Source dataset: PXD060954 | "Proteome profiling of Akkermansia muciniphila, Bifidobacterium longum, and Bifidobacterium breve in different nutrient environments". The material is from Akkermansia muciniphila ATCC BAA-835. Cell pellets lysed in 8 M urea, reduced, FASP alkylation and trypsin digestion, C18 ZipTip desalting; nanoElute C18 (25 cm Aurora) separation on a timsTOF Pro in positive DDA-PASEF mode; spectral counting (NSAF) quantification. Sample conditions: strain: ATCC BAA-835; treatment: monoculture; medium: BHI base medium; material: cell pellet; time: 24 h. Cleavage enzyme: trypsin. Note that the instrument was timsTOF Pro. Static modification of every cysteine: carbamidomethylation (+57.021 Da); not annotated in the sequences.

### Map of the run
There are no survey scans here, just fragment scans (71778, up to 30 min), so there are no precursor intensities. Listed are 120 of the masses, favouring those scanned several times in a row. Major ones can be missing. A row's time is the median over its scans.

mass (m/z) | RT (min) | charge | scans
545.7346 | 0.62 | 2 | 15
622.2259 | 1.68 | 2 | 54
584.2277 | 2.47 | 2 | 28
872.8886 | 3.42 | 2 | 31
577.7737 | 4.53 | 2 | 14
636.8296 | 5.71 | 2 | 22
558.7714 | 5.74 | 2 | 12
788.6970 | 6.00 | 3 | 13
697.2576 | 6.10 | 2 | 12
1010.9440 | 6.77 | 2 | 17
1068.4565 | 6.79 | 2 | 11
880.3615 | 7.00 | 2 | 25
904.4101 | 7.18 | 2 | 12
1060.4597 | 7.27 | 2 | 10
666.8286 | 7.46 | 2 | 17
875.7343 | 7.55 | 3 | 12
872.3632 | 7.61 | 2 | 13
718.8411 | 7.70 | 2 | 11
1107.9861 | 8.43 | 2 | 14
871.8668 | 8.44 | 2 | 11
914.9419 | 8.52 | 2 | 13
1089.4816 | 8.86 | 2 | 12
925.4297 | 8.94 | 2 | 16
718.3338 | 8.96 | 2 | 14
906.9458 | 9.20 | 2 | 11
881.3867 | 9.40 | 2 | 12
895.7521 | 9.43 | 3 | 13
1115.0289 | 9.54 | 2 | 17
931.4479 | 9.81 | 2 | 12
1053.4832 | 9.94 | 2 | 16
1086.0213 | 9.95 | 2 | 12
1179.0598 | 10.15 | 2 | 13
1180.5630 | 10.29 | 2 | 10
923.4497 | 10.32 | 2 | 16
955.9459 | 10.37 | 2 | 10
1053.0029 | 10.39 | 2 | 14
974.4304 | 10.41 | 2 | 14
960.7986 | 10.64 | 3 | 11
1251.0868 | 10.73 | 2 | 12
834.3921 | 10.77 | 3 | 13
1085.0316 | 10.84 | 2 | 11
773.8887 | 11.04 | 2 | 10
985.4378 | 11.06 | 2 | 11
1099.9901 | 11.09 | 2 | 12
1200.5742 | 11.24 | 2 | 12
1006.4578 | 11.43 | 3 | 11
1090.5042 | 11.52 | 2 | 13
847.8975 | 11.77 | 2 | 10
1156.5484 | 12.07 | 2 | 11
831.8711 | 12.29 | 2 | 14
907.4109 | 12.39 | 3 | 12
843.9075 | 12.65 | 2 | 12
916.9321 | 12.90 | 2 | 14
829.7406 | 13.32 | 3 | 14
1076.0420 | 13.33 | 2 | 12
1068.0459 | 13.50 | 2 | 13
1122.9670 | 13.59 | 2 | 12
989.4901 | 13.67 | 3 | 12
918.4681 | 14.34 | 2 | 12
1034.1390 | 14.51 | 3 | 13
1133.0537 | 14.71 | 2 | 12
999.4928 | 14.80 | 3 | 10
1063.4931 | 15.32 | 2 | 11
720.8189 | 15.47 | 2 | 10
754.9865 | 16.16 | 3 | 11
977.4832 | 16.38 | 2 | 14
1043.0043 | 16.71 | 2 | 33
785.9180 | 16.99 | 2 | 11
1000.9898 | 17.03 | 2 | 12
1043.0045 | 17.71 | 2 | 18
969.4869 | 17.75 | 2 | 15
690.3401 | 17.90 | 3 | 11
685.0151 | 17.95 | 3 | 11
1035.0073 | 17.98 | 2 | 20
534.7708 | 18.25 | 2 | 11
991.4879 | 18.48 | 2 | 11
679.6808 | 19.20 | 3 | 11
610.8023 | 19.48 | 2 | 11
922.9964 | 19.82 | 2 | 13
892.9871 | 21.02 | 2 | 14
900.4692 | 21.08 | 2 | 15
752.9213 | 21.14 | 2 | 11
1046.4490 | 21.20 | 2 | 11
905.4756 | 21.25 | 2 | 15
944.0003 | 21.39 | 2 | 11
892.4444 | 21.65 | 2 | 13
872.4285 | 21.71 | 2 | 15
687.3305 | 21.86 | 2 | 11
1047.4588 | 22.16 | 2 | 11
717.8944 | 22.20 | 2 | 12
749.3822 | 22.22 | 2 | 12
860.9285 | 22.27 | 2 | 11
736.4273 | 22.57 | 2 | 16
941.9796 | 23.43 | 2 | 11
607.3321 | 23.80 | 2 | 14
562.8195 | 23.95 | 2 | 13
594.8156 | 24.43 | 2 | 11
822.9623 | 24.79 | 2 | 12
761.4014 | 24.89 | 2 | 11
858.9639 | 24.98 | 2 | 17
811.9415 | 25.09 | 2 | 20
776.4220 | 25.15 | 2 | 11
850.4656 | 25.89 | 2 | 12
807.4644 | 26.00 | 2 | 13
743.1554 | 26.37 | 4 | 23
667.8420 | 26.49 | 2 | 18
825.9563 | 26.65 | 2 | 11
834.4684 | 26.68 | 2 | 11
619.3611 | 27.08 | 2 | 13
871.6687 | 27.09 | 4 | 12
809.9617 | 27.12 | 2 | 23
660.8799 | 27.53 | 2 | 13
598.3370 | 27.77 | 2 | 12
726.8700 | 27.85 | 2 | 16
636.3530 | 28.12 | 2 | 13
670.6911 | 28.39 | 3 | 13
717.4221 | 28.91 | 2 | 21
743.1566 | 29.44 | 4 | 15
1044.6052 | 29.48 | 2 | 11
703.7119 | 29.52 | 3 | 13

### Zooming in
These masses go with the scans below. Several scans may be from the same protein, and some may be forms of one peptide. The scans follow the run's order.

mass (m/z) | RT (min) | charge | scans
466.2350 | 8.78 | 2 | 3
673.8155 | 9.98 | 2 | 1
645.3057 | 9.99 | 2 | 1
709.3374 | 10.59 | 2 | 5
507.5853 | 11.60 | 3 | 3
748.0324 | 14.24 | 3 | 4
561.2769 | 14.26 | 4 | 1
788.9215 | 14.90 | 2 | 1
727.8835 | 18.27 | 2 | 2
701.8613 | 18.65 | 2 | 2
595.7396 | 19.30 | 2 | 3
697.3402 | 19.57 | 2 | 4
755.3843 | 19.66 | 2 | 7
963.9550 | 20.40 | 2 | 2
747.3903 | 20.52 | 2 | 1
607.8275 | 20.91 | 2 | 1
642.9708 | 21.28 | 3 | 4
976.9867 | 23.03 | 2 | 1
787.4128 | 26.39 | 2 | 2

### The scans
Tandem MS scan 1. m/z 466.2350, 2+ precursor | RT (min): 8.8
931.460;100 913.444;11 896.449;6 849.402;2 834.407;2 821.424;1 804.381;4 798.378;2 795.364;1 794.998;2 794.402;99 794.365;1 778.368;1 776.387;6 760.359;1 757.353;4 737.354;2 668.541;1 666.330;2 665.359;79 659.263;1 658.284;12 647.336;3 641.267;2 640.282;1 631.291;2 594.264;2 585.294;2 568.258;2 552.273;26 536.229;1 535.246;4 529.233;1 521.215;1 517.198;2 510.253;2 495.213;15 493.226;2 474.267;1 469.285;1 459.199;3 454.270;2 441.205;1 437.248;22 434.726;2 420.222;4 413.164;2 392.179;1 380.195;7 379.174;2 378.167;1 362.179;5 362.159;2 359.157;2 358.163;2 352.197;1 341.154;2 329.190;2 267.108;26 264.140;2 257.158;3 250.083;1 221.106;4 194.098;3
What each peak is: y3 +YVR = 437.248 | y4 +D = 552.273 | y5 +I = 665.359 | y6 +E = 794.402 | b2 +HE = 267.108 | b3 +I = 380.195 | b4 +D = 495.213 | b5 +Y = 658.284 | b6 +V = 757.353 | b6²⁺ = 379.174 | y2-NH3 = 257.158 | y3-NH3 = 420.222 | y4-NH3 = 535.246 | y6-H2O = 776.387 | b3-H2O = 362.179 | b5-H2O = 640.282 | a3 = 352.197 | p = 931.460 | int(EID) = 358.163 | int(DYV) = 378.167 | int(IDY) = 392.179
Best candidate: HEIDYVR, near certain
From: Thioesterase superfamily protein (Amuc_0568, B2UPC8)

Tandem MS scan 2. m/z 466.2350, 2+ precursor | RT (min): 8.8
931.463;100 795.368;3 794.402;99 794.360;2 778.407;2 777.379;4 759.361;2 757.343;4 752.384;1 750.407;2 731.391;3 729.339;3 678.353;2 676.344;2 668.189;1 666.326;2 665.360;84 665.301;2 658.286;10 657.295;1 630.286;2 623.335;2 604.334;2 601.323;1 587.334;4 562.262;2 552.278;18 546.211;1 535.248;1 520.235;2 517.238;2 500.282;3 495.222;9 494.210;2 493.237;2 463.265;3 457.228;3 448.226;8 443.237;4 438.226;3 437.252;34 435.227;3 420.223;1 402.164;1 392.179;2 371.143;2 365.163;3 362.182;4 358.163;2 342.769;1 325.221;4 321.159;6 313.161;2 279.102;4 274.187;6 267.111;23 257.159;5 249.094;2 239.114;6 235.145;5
The same precursor as scan 1 and at about the same time. The peaks in common include that scan's b2, b4, b5, b6, y3, y4, y5 and y6.
What each peak is: y2 +VR = 274.187 | y3 +Y = 437.252 | y4 +D = 552.278 | y5 +I = 665.360 | y6 +E = 794.402 | b2 +HE = 267.111 | b4 +ID = 495.222 | b5 +Y = 658.286 | b6 +V = 757.343 | y2-NH3 = 257.159 | y3-NH3 = 420.223 | y4-NH3 = 535.248 | y6-NH3 = 777.379 | b2-H2O = 249.094 | b3-H2O = 362.182 | a2 = 239.114 | a5 = 630.286 | p-H2O²⁺ = 457.228 | p = 931.463 | int(EID) = 358.163 | int(IDY) = 392.179
Best candidate: HEIDYVR, near certain
From: Thioesterase superfamily protein (Amuc_0568, B2UPC8)

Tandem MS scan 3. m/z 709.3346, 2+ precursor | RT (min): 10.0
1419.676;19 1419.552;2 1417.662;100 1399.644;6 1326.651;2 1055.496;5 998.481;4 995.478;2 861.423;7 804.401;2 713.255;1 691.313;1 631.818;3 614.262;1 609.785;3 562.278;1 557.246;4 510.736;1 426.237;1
What each peak is: y4 = 562.278 | y5 +E = 691.313 | y6 +L = 804.401 | y7 +G = 861.423 | y8 +H = 998.481 | y9 +G = 1055.496 | y10²⁺ +Y = 609.785 | b6 = 557.246 | b7 +G = 614.262 | p = 1417.662
Best candidate: AGAYGHGLEQVCR, near certain
From: Alanine racemase (Amuc_2011, B2UP50)

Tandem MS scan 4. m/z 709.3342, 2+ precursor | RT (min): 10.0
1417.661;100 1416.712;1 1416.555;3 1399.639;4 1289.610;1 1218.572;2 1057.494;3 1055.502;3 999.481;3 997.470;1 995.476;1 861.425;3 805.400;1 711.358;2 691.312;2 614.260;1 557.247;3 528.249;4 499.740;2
Same precursor as scan 3 and at about the same time. The peaks in common include scan 3's b6, b7, y5, y7 and y9.
What each peak is: y5 = 691.312 | y7 +GL = 861.425 | y8²⁺ +H = 499.740 | y9 +G = 1055.502 | y9²⁺ = 528.249 | y10 +Y = 1218.572 | y11 +A = 1289.610 | b6 = 557.247 | b7 +G = 614.260 | p = 1417.661
Best candidate: AGAYGHGLEQVCR, near certain
From: Alanine racemase (Amuc_2011, B2UP50)

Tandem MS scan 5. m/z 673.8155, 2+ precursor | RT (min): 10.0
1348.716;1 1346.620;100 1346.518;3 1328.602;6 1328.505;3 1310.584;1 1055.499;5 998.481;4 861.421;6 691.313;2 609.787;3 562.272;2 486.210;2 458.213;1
Compared with scan 4, the neutral mass is about 71.04 Da lighter. Recurring here: scan 4's y5, y7 and y9. Shifted by that mass: that scan's b6 to 486.210 (b5 here).
What each peak is: y4 = 562.272 | y5 +E = 691.313 | y7 +GL = 861.421 | y8 +H = 998.481 | y9 +G = 1055.499 | y10²⁺ +Y = 609.787 | b5 = 486.210 | a5 = 458.213 | p = 1346.620
Best candidate: GAYGHGLEQVCR, near certain
From: Alanine racemase (Amuc_2011, B2UP50)

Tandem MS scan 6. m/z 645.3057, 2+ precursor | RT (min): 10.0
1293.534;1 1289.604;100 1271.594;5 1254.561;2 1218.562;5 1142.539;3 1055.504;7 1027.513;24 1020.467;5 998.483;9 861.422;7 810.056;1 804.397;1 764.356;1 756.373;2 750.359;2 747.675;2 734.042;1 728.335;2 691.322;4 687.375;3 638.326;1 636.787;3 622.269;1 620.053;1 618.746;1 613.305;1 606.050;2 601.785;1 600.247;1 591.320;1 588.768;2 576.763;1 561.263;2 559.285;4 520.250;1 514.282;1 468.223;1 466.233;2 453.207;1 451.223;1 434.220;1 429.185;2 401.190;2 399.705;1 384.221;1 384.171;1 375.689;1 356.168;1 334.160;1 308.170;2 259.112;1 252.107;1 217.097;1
Relative to scan 5, the neutral mass is about 57.02 Da lighter. Shared peaks include scan 5's y5, y7, y8 and y9. Shifted by that mass: that scan's b5 to 429.185 (b4 here).
What each peak is: y3 +VCR = 434.220 | y5 +EQ = 691.322 | y6 +L = 804.397 | y7 +G = 861.422 | y8 +H = 998.483 | y9 +G = 1055.504 | y10 +Y = 1218.562 | b4 = 429.185 | b7 +GLE = 728.335 | b2-H2O = 217.097 | a4 = 401.190 | p-NH3²⁺ = 636.787 | p = 1289.604
Best candidate: AYGHGLEQVCR, near certain
From: Alanine racemase (Amuc_2011, B2UP50)

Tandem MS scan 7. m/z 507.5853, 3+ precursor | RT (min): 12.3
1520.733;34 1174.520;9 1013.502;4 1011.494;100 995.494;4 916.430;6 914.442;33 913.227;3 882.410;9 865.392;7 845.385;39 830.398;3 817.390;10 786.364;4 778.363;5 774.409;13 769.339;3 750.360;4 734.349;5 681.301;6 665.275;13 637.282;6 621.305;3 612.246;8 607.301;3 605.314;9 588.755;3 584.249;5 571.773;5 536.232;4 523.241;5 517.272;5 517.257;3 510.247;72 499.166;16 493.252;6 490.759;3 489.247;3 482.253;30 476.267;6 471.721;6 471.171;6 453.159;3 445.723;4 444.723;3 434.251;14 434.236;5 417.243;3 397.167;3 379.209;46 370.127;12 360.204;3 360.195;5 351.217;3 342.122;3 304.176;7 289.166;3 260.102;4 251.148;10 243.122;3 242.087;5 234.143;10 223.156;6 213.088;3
What each peak is: -
Best candidate: no reliable match

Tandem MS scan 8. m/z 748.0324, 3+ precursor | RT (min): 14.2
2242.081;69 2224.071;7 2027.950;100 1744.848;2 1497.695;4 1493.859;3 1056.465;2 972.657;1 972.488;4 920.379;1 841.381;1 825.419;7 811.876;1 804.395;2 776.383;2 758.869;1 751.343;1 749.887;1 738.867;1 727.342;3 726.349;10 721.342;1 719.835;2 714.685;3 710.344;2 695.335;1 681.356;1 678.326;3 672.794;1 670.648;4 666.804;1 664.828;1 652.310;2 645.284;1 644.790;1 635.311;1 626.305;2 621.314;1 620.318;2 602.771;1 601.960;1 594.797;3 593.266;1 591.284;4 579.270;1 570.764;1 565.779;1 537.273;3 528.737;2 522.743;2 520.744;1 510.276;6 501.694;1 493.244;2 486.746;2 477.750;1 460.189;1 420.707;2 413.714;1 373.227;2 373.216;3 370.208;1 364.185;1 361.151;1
What each peak is: y3 +PTR = 373.216 | y4 +H = 510.276 | y6 +TD = 726.349 | y7 +V = 825.419 | y8 +F = 972.488 | y8²⁺ = 486.746 | y9²⁺ +T = 537.273 | y10²⁺ +G = 565.779 | y15²⁺ = 804.395 | y16 +H = 1744.848 | y19 +PEG = 2027.950 | b6 = 635.311 | b15²⁺ = 758.869 | y4-NH3 = 493.244 | y13-H2O²⁺ = 710.344 | p = 2242.081 | int(ISY) = 364.185 | int(PEGHGI) = 591.284
Best candidate: TLPEGHGISYGGTFVTDHPTR, near certain
From: Alanine racemase (Amuc_2011, B2UP50)

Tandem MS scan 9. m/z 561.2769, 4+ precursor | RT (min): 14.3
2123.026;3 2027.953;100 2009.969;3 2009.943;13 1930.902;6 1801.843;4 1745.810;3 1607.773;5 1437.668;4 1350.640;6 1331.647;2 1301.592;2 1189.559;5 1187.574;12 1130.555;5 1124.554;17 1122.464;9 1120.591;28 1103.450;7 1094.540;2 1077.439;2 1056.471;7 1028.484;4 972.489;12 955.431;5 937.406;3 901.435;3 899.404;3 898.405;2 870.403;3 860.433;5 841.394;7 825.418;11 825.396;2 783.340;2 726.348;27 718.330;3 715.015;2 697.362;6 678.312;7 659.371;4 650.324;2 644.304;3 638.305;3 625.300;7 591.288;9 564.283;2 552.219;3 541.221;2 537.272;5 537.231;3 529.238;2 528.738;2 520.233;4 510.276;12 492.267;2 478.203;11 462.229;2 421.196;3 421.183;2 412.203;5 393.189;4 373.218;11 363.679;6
Same neutral mass as scan 8, at another charge and at about the same time. The peaks in common include scan 8's y3, y4, y6, y7, y8, y9²⁺ and y19.
What each peak is: y3 +PTR = 373.218 | y4 +H = 510.276 | y5 +D = 625.300 | y6 +T = 726.348 | y6²⁺ = 363.679 | y7 +V = 825.418 | y8 +F = 972.489 | y9²⁺ +T = 537.272 | y10 +G = 1130.555 | y11 +G = 1187.574 | y12 +Y = 1350.640 | y13 +S = 1437.668 | y15 +GI = 1607.773 | y17 +GH = 1801.843 | y17²⁺ = 901.435 | y18 +E = 1930.902 | y18³⁺ = 644.304 | y19 +P = 2027.953 | y4-H2O = 492.267 | y19-H2O = 2009.943 | y20-H2O = 2123.026 | int(PEGH) = 421.183 | int(PEGHG) = 478.203 | int(PEGHGI) = 591.288
Best candidate: TLPEGHGISYGGTFVTDHPTR, near certain
From: Alanine racemase (Amuc_2011, B2UP50)

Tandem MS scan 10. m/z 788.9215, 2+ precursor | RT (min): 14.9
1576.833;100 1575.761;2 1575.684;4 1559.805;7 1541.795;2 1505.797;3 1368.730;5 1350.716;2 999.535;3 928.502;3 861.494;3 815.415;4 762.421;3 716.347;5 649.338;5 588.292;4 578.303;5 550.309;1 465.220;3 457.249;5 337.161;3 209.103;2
What each peak is: y4 = 457.249 | y5 +M = 588.292 | y6 +Q = 716.347 | y7 +V = 815.415 | y8 +L = 928.502 | y9 +A = 999.535 | y12 +QQL = 1368.730 | y13 +H = 1505.797 | b2 +AH = 209.103 | b3 +Q = 337.161 | b4 +Q = 465.220 | b5 +L = 578.303 | b6 +A = 649.338 | b7 +L = 762.421 | b8 +V = 861.494 | a5 = 550.309 | p = 1576.833
Best candidate: AHQQLALVQMPQGR, near certain
From: Thioesterase superfamily protein (Amuc_0568, B2UPC8)

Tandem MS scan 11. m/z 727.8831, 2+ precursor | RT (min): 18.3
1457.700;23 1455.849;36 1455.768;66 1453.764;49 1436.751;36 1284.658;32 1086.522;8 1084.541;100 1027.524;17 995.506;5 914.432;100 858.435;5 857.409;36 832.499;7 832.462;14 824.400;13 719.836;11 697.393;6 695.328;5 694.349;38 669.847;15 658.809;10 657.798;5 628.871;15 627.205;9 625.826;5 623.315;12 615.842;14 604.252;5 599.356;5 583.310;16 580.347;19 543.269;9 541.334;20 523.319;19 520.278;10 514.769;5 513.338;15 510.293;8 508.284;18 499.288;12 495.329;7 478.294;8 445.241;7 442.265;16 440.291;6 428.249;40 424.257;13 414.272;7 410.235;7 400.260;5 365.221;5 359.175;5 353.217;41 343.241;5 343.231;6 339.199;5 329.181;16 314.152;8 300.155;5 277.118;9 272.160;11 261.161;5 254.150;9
What each peak is: y4 = 508.284 | y5 +D = 623.315 | y6 +A = 694.349 | y7 +Y = 857.409 | y8 +G = 914.432 | y9 +I = 1027.524 | y10 +G = 1084.541 | y12 +TV = 1284.658 | b3 +VAT = 272.160 | b5 +VG = 428.249 | b6 +I = 541.334 | b9 +GYA = 832.462 | y11-H2O²⁺ = 583.310 | y13-NH3²⁺ = 669.847 | b3-H2O = 254.150 | b4-H2O = 353.217 | b5-H2O = 410.235 | b6-H2O = 523.319 | b7-H2O = 580.347 | a6 = 513.338 | int(ATVG) = 329.181
Best candidate: VATVGIGYADGYLR, near certain
From: Alanine racemase (Amuc_2011, B2UP50)

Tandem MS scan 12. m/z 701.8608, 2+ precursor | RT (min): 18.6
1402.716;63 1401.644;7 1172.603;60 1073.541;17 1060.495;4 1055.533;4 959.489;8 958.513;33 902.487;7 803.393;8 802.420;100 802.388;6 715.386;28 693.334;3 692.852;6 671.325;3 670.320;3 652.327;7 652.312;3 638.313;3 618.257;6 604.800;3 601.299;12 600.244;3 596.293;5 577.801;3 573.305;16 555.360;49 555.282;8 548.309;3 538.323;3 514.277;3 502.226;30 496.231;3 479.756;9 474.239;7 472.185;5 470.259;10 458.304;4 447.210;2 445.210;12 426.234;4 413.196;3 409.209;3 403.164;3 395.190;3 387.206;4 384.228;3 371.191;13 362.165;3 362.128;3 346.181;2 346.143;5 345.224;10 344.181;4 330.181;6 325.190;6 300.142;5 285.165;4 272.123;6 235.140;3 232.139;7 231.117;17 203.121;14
What each peak is: y2 +GR = 232.139 | y3 +L = 345.224 | y4 +L = 458.304 | y5 +P = 555.360 | y6 +C = 715.386 | y7 +S = 802.420 | y9 +GV = 958.513 | y9²⁺ = 479.756 | y10 +D = 1073.541 | y11 +V = 1172.603 | y12²⁺ +M = 652.327 | b2 +VM = 231.117 | b3 +V = 330.181 | b4 +D = 445.210 | b5 +G = 502.226 | b6 +V = 601.299 | y10-H2O = 1055.533 | y11-H2O²⁺ = 577.801 | b7-H2O = 670.320 | a2 = 203.121 | a5 = 474.239 | a6 = 573.305 | p-H2O²⁺ = 692.852 | p = 1402.716 | int(VDG) = 272.123 | int(MVD) = 346.143 | int(VDGV) = 371.191 | int(MVDG) = 403.164
Best candidate: VMVDGVSCPLLGR, near certain
From: Alanine racemase (Amuc_2011, B2UP50)

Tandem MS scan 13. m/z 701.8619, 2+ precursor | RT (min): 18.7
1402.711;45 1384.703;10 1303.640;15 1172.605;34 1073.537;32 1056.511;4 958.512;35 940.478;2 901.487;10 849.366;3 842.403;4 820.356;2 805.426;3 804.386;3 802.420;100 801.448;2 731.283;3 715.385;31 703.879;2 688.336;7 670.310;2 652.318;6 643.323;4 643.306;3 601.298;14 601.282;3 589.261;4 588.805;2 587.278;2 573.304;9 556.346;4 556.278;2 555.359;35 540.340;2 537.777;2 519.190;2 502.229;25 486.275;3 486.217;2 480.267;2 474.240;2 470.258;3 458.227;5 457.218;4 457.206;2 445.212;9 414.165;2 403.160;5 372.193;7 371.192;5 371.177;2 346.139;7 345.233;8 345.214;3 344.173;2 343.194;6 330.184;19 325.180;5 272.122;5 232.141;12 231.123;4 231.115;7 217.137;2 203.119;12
The same precursor as scan 12 and at about the same time. Recurring here: scan 12's y2, y5, y6, y7, y9, y10, y11 and y12²⁺.
What each peak is: y2 +GR = 232.141 | y5 +PLL = 555.359 | y6 +C = 715.385 | y7 +S = 802.420 | y8 +V = 901.487 | y9 +G = 958.512 | y10 +D = 1073.537 | y11 +V = 1172.605 | y12 +M = 1303.640 | y12²⁺ = 652.318 | b2 +VM = 231.115 | b3 +V = 330.184 | b4 +D = 445.212 | b5 +G = 502.229 | b6 +V = 601.298 | b7 +S = 688.336 | y10-NH3 = 1056.511 | y12-H2O²⁺ = 643.323 | b7-H2O = 670.310 | a2 = 203.119 | a6 = 573.304 | p = 1402.711 | int(VDG) = 272.122 | int(MVD) = 346.139 | int(VDGV) = 371.192 | int(MVDG) = 403.160
Best candidate: VMVDGVSCPLLGR, near certain
From: Alanine racemase (Amuc_2011, B2UP50)

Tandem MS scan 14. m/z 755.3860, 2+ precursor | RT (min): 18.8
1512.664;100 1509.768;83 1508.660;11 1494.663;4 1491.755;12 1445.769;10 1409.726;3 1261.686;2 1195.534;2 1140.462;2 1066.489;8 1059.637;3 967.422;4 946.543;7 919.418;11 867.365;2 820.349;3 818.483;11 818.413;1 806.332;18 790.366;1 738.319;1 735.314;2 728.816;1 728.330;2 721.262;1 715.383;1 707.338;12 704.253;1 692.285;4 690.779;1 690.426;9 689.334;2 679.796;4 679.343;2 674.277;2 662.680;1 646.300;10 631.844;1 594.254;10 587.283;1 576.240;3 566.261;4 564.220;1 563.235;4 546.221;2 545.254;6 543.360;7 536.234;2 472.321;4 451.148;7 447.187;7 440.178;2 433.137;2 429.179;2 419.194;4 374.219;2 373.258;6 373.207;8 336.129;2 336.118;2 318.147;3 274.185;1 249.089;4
What each peak is: y2 +VR = 274.185 | y3 +V = 373.258 | y4 +V = 472.321 | y5 +A = 543.360 | y6 +F = 690.426 | y7 +Q = 818.483 | y8 +Q = 946.543 | y9 +L = 1059.637 | y11 +SD = 1261.686 | b2 +TM[Oxidation] = 249.089 | b3 +S = 336.118 | b4 +D = 451.148 | b6 +LQ = 692.285 | b7 +Q = 820.349 | b8 +F = 967.422 | b4-H2O = 433.137 | b5-H2O = 546.221 | b6-H2O = 674.277 | p = 1509.768
Best candidate: TM[Oxidation]SDLQQFAVVVR, near certain
From: Thioesterase superfamily protein (Amuc_0568, B2UPC8)

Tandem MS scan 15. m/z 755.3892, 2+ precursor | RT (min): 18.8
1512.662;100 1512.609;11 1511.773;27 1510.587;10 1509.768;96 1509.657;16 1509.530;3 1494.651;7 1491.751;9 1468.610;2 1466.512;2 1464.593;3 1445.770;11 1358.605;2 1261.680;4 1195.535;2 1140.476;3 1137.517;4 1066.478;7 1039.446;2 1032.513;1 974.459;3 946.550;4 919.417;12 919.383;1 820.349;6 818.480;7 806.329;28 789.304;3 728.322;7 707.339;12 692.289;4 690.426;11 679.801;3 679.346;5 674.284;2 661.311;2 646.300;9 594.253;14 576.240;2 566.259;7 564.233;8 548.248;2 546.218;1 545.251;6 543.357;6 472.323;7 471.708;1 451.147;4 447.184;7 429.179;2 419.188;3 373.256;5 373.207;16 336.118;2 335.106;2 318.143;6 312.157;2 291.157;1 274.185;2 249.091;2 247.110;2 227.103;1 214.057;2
The same precursor as scan 14 and at about the same time. The peaks in common include that scan's y2, y3, y4, y5, y6, y7, y8 and y11.
What each peak is: y2 +VR = 274.185 | y3 +V = 373.256 | y4 +V = 472.323 | y5 +A = 543.357 | y6 +F = 690.426 | y7 +Q = 818.480 | y8 +Q = 946.550 | y11 +SDL = 1261.680 | b2 +TM[Oxidation] = 249.091 | b3 +S = 336.118 | b4 +D = 451.147 | b5 +L = 564.233 | b6 +Q = 692.289 | b7 +Q = 820.349 | b10 +FAV = 1137.517 | b5-H2O = 546.218 | b6-H2O = 674.284 | b9-CH4SO = 974.459 | p = 1509.768
Best candidate: TM[Oxidation]SDLQQFAVVVR, very likely
From: Thioesterase superfamily protein (Amuc_0568, B2UPC8)

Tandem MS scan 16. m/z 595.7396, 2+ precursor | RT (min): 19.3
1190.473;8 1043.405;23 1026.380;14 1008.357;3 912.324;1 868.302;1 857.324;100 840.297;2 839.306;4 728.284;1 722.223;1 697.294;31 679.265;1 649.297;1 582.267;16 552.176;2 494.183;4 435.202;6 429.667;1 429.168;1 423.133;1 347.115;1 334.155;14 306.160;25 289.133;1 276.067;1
What each peak is: y2 +MR = 306.160 | y3 +E = 435.202 | y4 +F = 582.267 | y5 +D = 697.294 | y6 +C = 857.324 | y6²⁺ = 429.168 | y7 +W = 1043.405 | b2 +FW = 334.155 | b3 +C = 494.183 | y2-NH3 = 289.133 | y6-H2O = 839.306 | y6-NH3 = 840.297 | y7-NH3 = 1026.380 | p = 1190.473 | int(WC) = 347.115 | int(CDF) = 423.133 | int(CDFE) = 552.176 | y6²⁺ iso1 = 429.667
Best candidate: FWCDFEMR, near certain
From: Thioesterase superfamily protein (Amuc_0568, B2UPC8)

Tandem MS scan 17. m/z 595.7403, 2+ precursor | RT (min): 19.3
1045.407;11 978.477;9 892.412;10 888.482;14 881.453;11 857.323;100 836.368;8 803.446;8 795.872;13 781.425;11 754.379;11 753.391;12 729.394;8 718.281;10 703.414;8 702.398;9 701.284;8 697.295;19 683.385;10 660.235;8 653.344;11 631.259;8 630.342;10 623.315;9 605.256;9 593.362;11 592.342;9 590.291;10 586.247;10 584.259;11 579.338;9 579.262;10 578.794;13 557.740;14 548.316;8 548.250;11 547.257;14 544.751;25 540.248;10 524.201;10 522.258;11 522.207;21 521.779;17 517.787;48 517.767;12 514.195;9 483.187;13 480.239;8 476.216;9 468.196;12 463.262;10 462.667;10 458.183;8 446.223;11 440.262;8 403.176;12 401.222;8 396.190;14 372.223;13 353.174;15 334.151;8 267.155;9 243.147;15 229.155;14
Same precursor as scan 16 and at about the same time. The peaks in common include scan 16's b2, y5 and y6.
What each peak is: y5 = 697.295 | y6 +C = 857.323 | y7²⁺ +W = 522.207 | b2 +FW = 334.151
Best candidate: FWCDFEMR, very likely
From: Thioesterase superfamily protein (Amuc_0568, B2UPC8)

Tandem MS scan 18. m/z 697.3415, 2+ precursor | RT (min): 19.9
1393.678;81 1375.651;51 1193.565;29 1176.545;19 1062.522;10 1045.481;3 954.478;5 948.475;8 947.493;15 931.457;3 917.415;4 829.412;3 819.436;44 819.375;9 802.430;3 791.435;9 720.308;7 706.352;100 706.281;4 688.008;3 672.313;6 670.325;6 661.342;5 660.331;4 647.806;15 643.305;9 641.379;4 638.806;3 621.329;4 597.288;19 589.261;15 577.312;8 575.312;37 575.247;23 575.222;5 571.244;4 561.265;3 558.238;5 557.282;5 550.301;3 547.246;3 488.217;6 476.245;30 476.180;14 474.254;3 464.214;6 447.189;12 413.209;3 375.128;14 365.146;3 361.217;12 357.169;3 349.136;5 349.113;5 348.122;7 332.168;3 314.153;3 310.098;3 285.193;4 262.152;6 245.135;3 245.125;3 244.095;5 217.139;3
What each peak is: y2 +SR = 262.152 | y3 +V = 361.217 | y4 +D = 476.245 | y5 +V = 575.312 | y6 +M = 706.352 | y7 +I = 819.436 | y8 +Q = 947.493 | y8²⁺ = 474.254 | y9 +D = 1062.522 | y10 +M = 1193.565 | y10²⁺ = 597.288 | y11²⁺ +T = 647.806 | b3 +VTM = 332.168 | b4 +D = 447.189 | b5 +Q = 575.247 | b7 +IM = 819.375 | y2-NH3 = 245.125 | y10-NH3 = 1176.545 | y11-H2O²⁺ = 638.806 | b3-H2O = 314.153 | b6-H2O = 670.325 | p = 1393.678 | int(TMD) = 348.122 | int(TMDQ) = 476.180 | int(MDQI) = 488.217
Best candidate: VTMDQIMVDVSR, near certain
From: Alanine racemase (Amuc_2011, B2UP50)

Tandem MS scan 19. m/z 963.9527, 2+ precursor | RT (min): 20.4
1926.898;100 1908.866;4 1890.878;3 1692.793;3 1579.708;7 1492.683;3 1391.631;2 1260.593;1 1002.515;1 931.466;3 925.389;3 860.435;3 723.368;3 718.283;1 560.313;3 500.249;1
What each peak is: y5 = 560.313 | y6 +Y = 723.368 | y7 +H = 860.435 | y8 +A = 931.466 | y9 +A = 1002.515 | y11 +EE = 1260.593 | y12 +M = 1391.631 | y13 +T = 1492.683 | y14 +S = 1579.708 | y15 +I = 1692.793 | b8 = 925.389 | p = 1926.898
Best candidate: SFISTMEEAAHYNSLAR, near certain
From: Alanine racemase (Amuc_2011, B2UP50)

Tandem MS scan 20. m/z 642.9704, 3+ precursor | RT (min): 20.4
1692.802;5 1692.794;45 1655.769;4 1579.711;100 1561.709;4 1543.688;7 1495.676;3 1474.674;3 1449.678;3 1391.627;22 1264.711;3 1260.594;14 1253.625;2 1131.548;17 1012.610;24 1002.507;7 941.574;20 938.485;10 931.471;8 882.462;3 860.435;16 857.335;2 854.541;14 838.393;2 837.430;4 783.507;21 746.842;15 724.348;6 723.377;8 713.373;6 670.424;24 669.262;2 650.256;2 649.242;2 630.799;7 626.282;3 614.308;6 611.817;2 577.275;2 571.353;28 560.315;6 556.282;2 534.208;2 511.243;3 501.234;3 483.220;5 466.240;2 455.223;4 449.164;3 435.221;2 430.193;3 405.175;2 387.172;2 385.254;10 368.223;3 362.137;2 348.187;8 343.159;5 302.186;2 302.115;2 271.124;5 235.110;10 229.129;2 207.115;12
Same neutral mass as scan 19, in a different charge state and at about the same time. The peaks in common include that scan's y6, y7, y8, y9, y11, y12, y14 and y15.
What each peak is: y5 = 560.315 | y6 +Y = 723.377 | y7 +H = 860.435 | y8 +A = 931.471 | y8²⁺ = 466.240 | y9 +A = 1002.507 | y10 +E = 1131.548 | y11 +E = 1260.594 | y11²⁺ = 630.799 | y12 +M = 1391.627 | y13²⁺ +T = 746.842 | y14 +S = 1579.711 | y15 +I = 1692.802 | b2 +SF = 235.110 | b3 +I = 348.187 | b4 +S = 435.221 | y2-NH3 = 229.129 | y13-H2O = 1474.674 | y14-H2O = 1561.709 | y15-NH3²⁺ = 838.393 | a2 = 207.115 | int(TME) = 362.137
Best candidate: SFISTMEEAAHYNSLAR, near certain
From: Alanine racemase (Amuc_2011, B2UP50)
Probably mixed in: DGVASALVSVPLR [z=2] - b4 = 343.159 | y3 = 385.254 | b5 = 430.193 | y5 = 571.353 | b7 = 614.308 | y6 = 670.424 | y7 = 783.507 | y8 = 854.541 | y9 = 941.574 | y10 = 1012.610

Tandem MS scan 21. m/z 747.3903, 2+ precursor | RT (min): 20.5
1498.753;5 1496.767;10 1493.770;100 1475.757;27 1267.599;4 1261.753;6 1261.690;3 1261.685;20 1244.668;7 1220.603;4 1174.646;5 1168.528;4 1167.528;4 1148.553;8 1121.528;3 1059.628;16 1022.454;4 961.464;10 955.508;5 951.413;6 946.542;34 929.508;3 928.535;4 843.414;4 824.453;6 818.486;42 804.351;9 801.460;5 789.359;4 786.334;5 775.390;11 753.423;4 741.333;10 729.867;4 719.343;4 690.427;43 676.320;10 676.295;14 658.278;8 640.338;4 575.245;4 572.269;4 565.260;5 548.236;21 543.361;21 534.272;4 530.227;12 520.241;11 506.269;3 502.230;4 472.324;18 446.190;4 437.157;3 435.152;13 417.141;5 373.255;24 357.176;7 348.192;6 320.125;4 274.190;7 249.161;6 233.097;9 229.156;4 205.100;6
Compared with scan 14, this peptide measures about 15.99 Da lighter. The peaks in common include that scan's y3, y4, y5, y6, y7, y8, y9 and y11. Moved by the same mass: that scan's b2 to 233.097, b3 to 320.125, b4 to 435.152, b6 to 676.295, b7 to 804.351.
What each peak is: y2 +VR = 274.190 | y3 +V = 373.255 | y4 +V = 472.324 | y5 +A = 543.361 | y6 +F = 690.427 | y7 +Q = 818.486 | y8 +Q = 946.542 | y9 +L = 1059.628 | y10 +D = 1174.646 | y11 +S = 1261.690 | b2 +TM = 233.097 | b3 +S = 320.125 | b4 +D = 435.152 | b5 +L = 548.236 | b6 +Q = 676.295 | b7 +Q = 804.351 | b8 +F = 951.413 | b9 +A = 1022.454 | b10 +V = 1121.528 | b11 +V = 1220.603 | y7-NH3 = 801.460 | y8-NH3 = 929.508 | y11-NH3 = 1244.668 | b4-H2O = 417.141 | b5-H2O = 530.227 | b6-H2O = 658.278 | b7-H2O = 786.334 | a2 = 205.100 | a5 = 520.241 | p = 1493.770 | int(DLQ) = 357.176
Best candidate: TMSDLQQFAVVVR, near certain
From: Thioesterase superfamily protein (Amuc_0568, B2UPC8)

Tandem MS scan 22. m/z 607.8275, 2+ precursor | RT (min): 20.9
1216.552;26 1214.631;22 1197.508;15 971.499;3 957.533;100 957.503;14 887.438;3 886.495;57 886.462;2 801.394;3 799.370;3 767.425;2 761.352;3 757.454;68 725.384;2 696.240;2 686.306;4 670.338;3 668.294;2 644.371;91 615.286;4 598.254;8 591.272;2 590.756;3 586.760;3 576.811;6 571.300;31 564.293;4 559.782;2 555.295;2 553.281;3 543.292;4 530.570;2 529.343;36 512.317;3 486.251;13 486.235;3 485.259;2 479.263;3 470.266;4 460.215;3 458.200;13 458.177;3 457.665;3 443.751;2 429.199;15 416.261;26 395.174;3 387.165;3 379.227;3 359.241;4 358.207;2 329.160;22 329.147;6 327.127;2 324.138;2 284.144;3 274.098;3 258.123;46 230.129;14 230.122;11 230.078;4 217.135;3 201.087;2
What each peak is: y3 +AIR = 359.241 | y4 +G = 416.261 | y5 +L = 529.343 | y6 +D = 644.371 | y7 +I = 757.454 | y7²⁺ = 379.227 | y8 +E = 886.495 | y8²⁺ = 443.751 | y9 +A = 957.533 | y9²⁺ = 479.263 | b2 +AW = 258.123 | b3 +A = 329.160 | b4 +E = 458.200 | b6 +ID = 686.306 | y5-NH3 = 512.317 | y9-H2O²⁺ = 470.266 | b5-H2O = 553.281 | b6-H2O = 668.294 | a2 = 230.129 | int(AE) = 201.087 | int(WAE) = 387.165 | int(AEID) = 429.199
Best candidate: AWAEIDLGAIR, near certain
From: Alanine racemase (Amuc_2011, B2UP50)

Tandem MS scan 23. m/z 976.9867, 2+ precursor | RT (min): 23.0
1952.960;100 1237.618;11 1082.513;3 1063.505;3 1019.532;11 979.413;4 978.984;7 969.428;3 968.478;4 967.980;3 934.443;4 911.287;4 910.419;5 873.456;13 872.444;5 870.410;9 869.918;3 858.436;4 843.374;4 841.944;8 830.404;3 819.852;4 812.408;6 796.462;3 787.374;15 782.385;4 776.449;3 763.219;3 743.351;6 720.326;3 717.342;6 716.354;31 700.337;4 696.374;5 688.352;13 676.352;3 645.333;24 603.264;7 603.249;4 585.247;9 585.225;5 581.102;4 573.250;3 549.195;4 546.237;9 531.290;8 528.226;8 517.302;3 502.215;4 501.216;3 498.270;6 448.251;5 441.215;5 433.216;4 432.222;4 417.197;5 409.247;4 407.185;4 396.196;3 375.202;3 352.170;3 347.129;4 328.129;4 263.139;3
What each peak is: y3 +EAR = 375.202 | y4 +G = 432.222 | y5 +V = 531.290 | y6 +N = 645.333 | y9 +GVA = 872.444 | y10 +F = 1019.532 | y16²⁺ = 812.408 | y17²⁺ +D = 869.918 | b4 = 417.197 | b5 +E = 546.237 | b6 +G = 603.264 | b7 +I = 716.354 | b8 +A = 787.374 | b9 +F = 934.443 | b12 +FGV = 1237.618 | b5-H2O = 528.226 | b6-H2O = 585.247 | b10-H2O = 1063.505 | a7 = 688.352 | p-H2O²⁺ = 967.980 | p-NH3²⁺ = 968.478
Best candidate: TLDSEGIAFFGVANVGEAR, near certain
From: Alanine racemase (Amuc_2011, B2UP50)

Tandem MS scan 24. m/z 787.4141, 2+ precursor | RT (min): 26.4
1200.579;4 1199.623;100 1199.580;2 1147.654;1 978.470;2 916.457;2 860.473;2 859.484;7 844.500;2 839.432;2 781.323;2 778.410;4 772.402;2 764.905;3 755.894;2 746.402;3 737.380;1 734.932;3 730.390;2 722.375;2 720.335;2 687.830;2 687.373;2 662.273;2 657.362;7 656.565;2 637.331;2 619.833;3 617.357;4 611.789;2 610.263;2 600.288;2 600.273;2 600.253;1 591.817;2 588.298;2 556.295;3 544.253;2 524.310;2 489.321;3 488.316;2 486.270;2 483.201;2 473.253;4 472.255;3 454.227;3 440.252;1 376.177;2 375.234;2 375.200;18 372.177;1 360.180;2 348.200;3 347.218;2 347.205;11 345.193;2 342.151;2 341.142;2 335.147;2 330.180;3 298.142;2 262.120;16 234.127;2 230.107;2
What each peak is: y3 +LSR = 375.234 | y4 +L = 488.316 | y5 +E = 617.357 | y6 +E = 746.402 | y7 +L = 859.484 | y10 +PDQ = 1199.623 | y12²⁺ +FL = 730.390 | b3 +GGF = 262.120 | b4 +L = 375.200 | b5 +P = 472.255 | b11 = 1199.580 | a3 = 234.127 | a4 = 347.205 | p-H2O²⁺ = 778.410 | int(PDQ) = 341.142 | int(LEE) = 372.177 | int(LPDQ) = 454.227
Best candidate: GGFLPDQLEELLSR, near certain
From: Alanine racemase (Amuc_2011, B2UP50)

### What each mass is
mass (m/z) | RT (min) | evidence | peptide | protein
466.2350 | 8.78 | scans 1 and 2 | HEIDYVR | Thioesterase superfamily protein (B2UPC8)
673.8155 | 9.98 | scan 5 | GAYGHGLEQVCR | Alanine racemase (B2UP50)
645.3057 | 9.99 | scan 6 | AYGHGLEQVCR | Alanine racemase (B2UP50)
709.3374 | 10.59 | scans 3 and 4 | AGAYGHGLEQVCR | Alanine racemase (B2UP50)
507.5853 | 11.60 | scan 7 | unknown | -
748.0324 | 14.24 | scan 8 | TLPEGHGISYGGTFVTDHPTR | Alanine racemase (B2UP50)
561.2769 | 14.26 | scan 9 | TLPEGHGISYGGTFVTDHPTR | Alanine racemase (B2UP50)
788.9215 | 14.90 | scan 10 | AHQQLALVQMPQGR | Thioesterase superfamily protein (B2UPC8)
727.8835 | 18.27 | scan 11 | VATVGIGYADGYLR | Alanine racemase (B2UP50)
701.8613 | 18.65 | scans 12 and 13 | VMVDGVSCPLLGR | Alanine racemase (B2UP50)
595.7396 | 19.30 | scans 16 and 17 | FWCDFEMR | Thioesterase superfamily protein (B2UPC8)
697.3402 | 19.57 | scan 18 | VTMDQIMVDVSR | Alanine racemase (B2UP50)
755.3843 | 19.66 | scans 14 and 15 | TM[Oxidation]SDLQQFAVVVR | Thioesterase superfamily protein (B2UPC8)
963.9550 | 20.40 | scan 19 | SFISTMEEAAHYNSLAR | Alanine racemase (B2UP50)
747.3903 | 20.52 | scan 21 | TMSDLQQFAVVVR | Thioesterase superfamily protein (B2UPC8)
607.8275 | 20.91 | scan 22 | AWAEIDLGAIR | Alanine racemase (B2UP50)
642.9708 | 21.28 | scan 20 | SFISTMEEAAHYNSLAR | Alanine racemase (B2UP50)
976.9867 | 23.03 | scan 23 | TLDSEGIAFFGVANVGEAR | Alanine racemase (B2UP50)
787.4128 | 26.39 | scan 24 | GGFLPDQLEELLSR | Alanine racemase (B2UP50)

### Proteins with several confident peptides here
- Scans 1, 2, 10, 14, 15, 16, 17 and 21: 4 peptides of Thioesterase superfamily protein (Amuc_0568, B2UPC8). These scans cover residues 53-72, 94-101 and 112-125 of its 143 residues.
- Scans 3, 4, 5, 6, 8, 9, 11, 12, 13, 18, 19, 20, 22, 23 and 24: 11 peptides of Alanine racemase (Amuc_2011, B2UP50). These scans cover residues 9-19, 40-71, 103-119, 138-151, 254-288 and 297-321 of its 368 residues.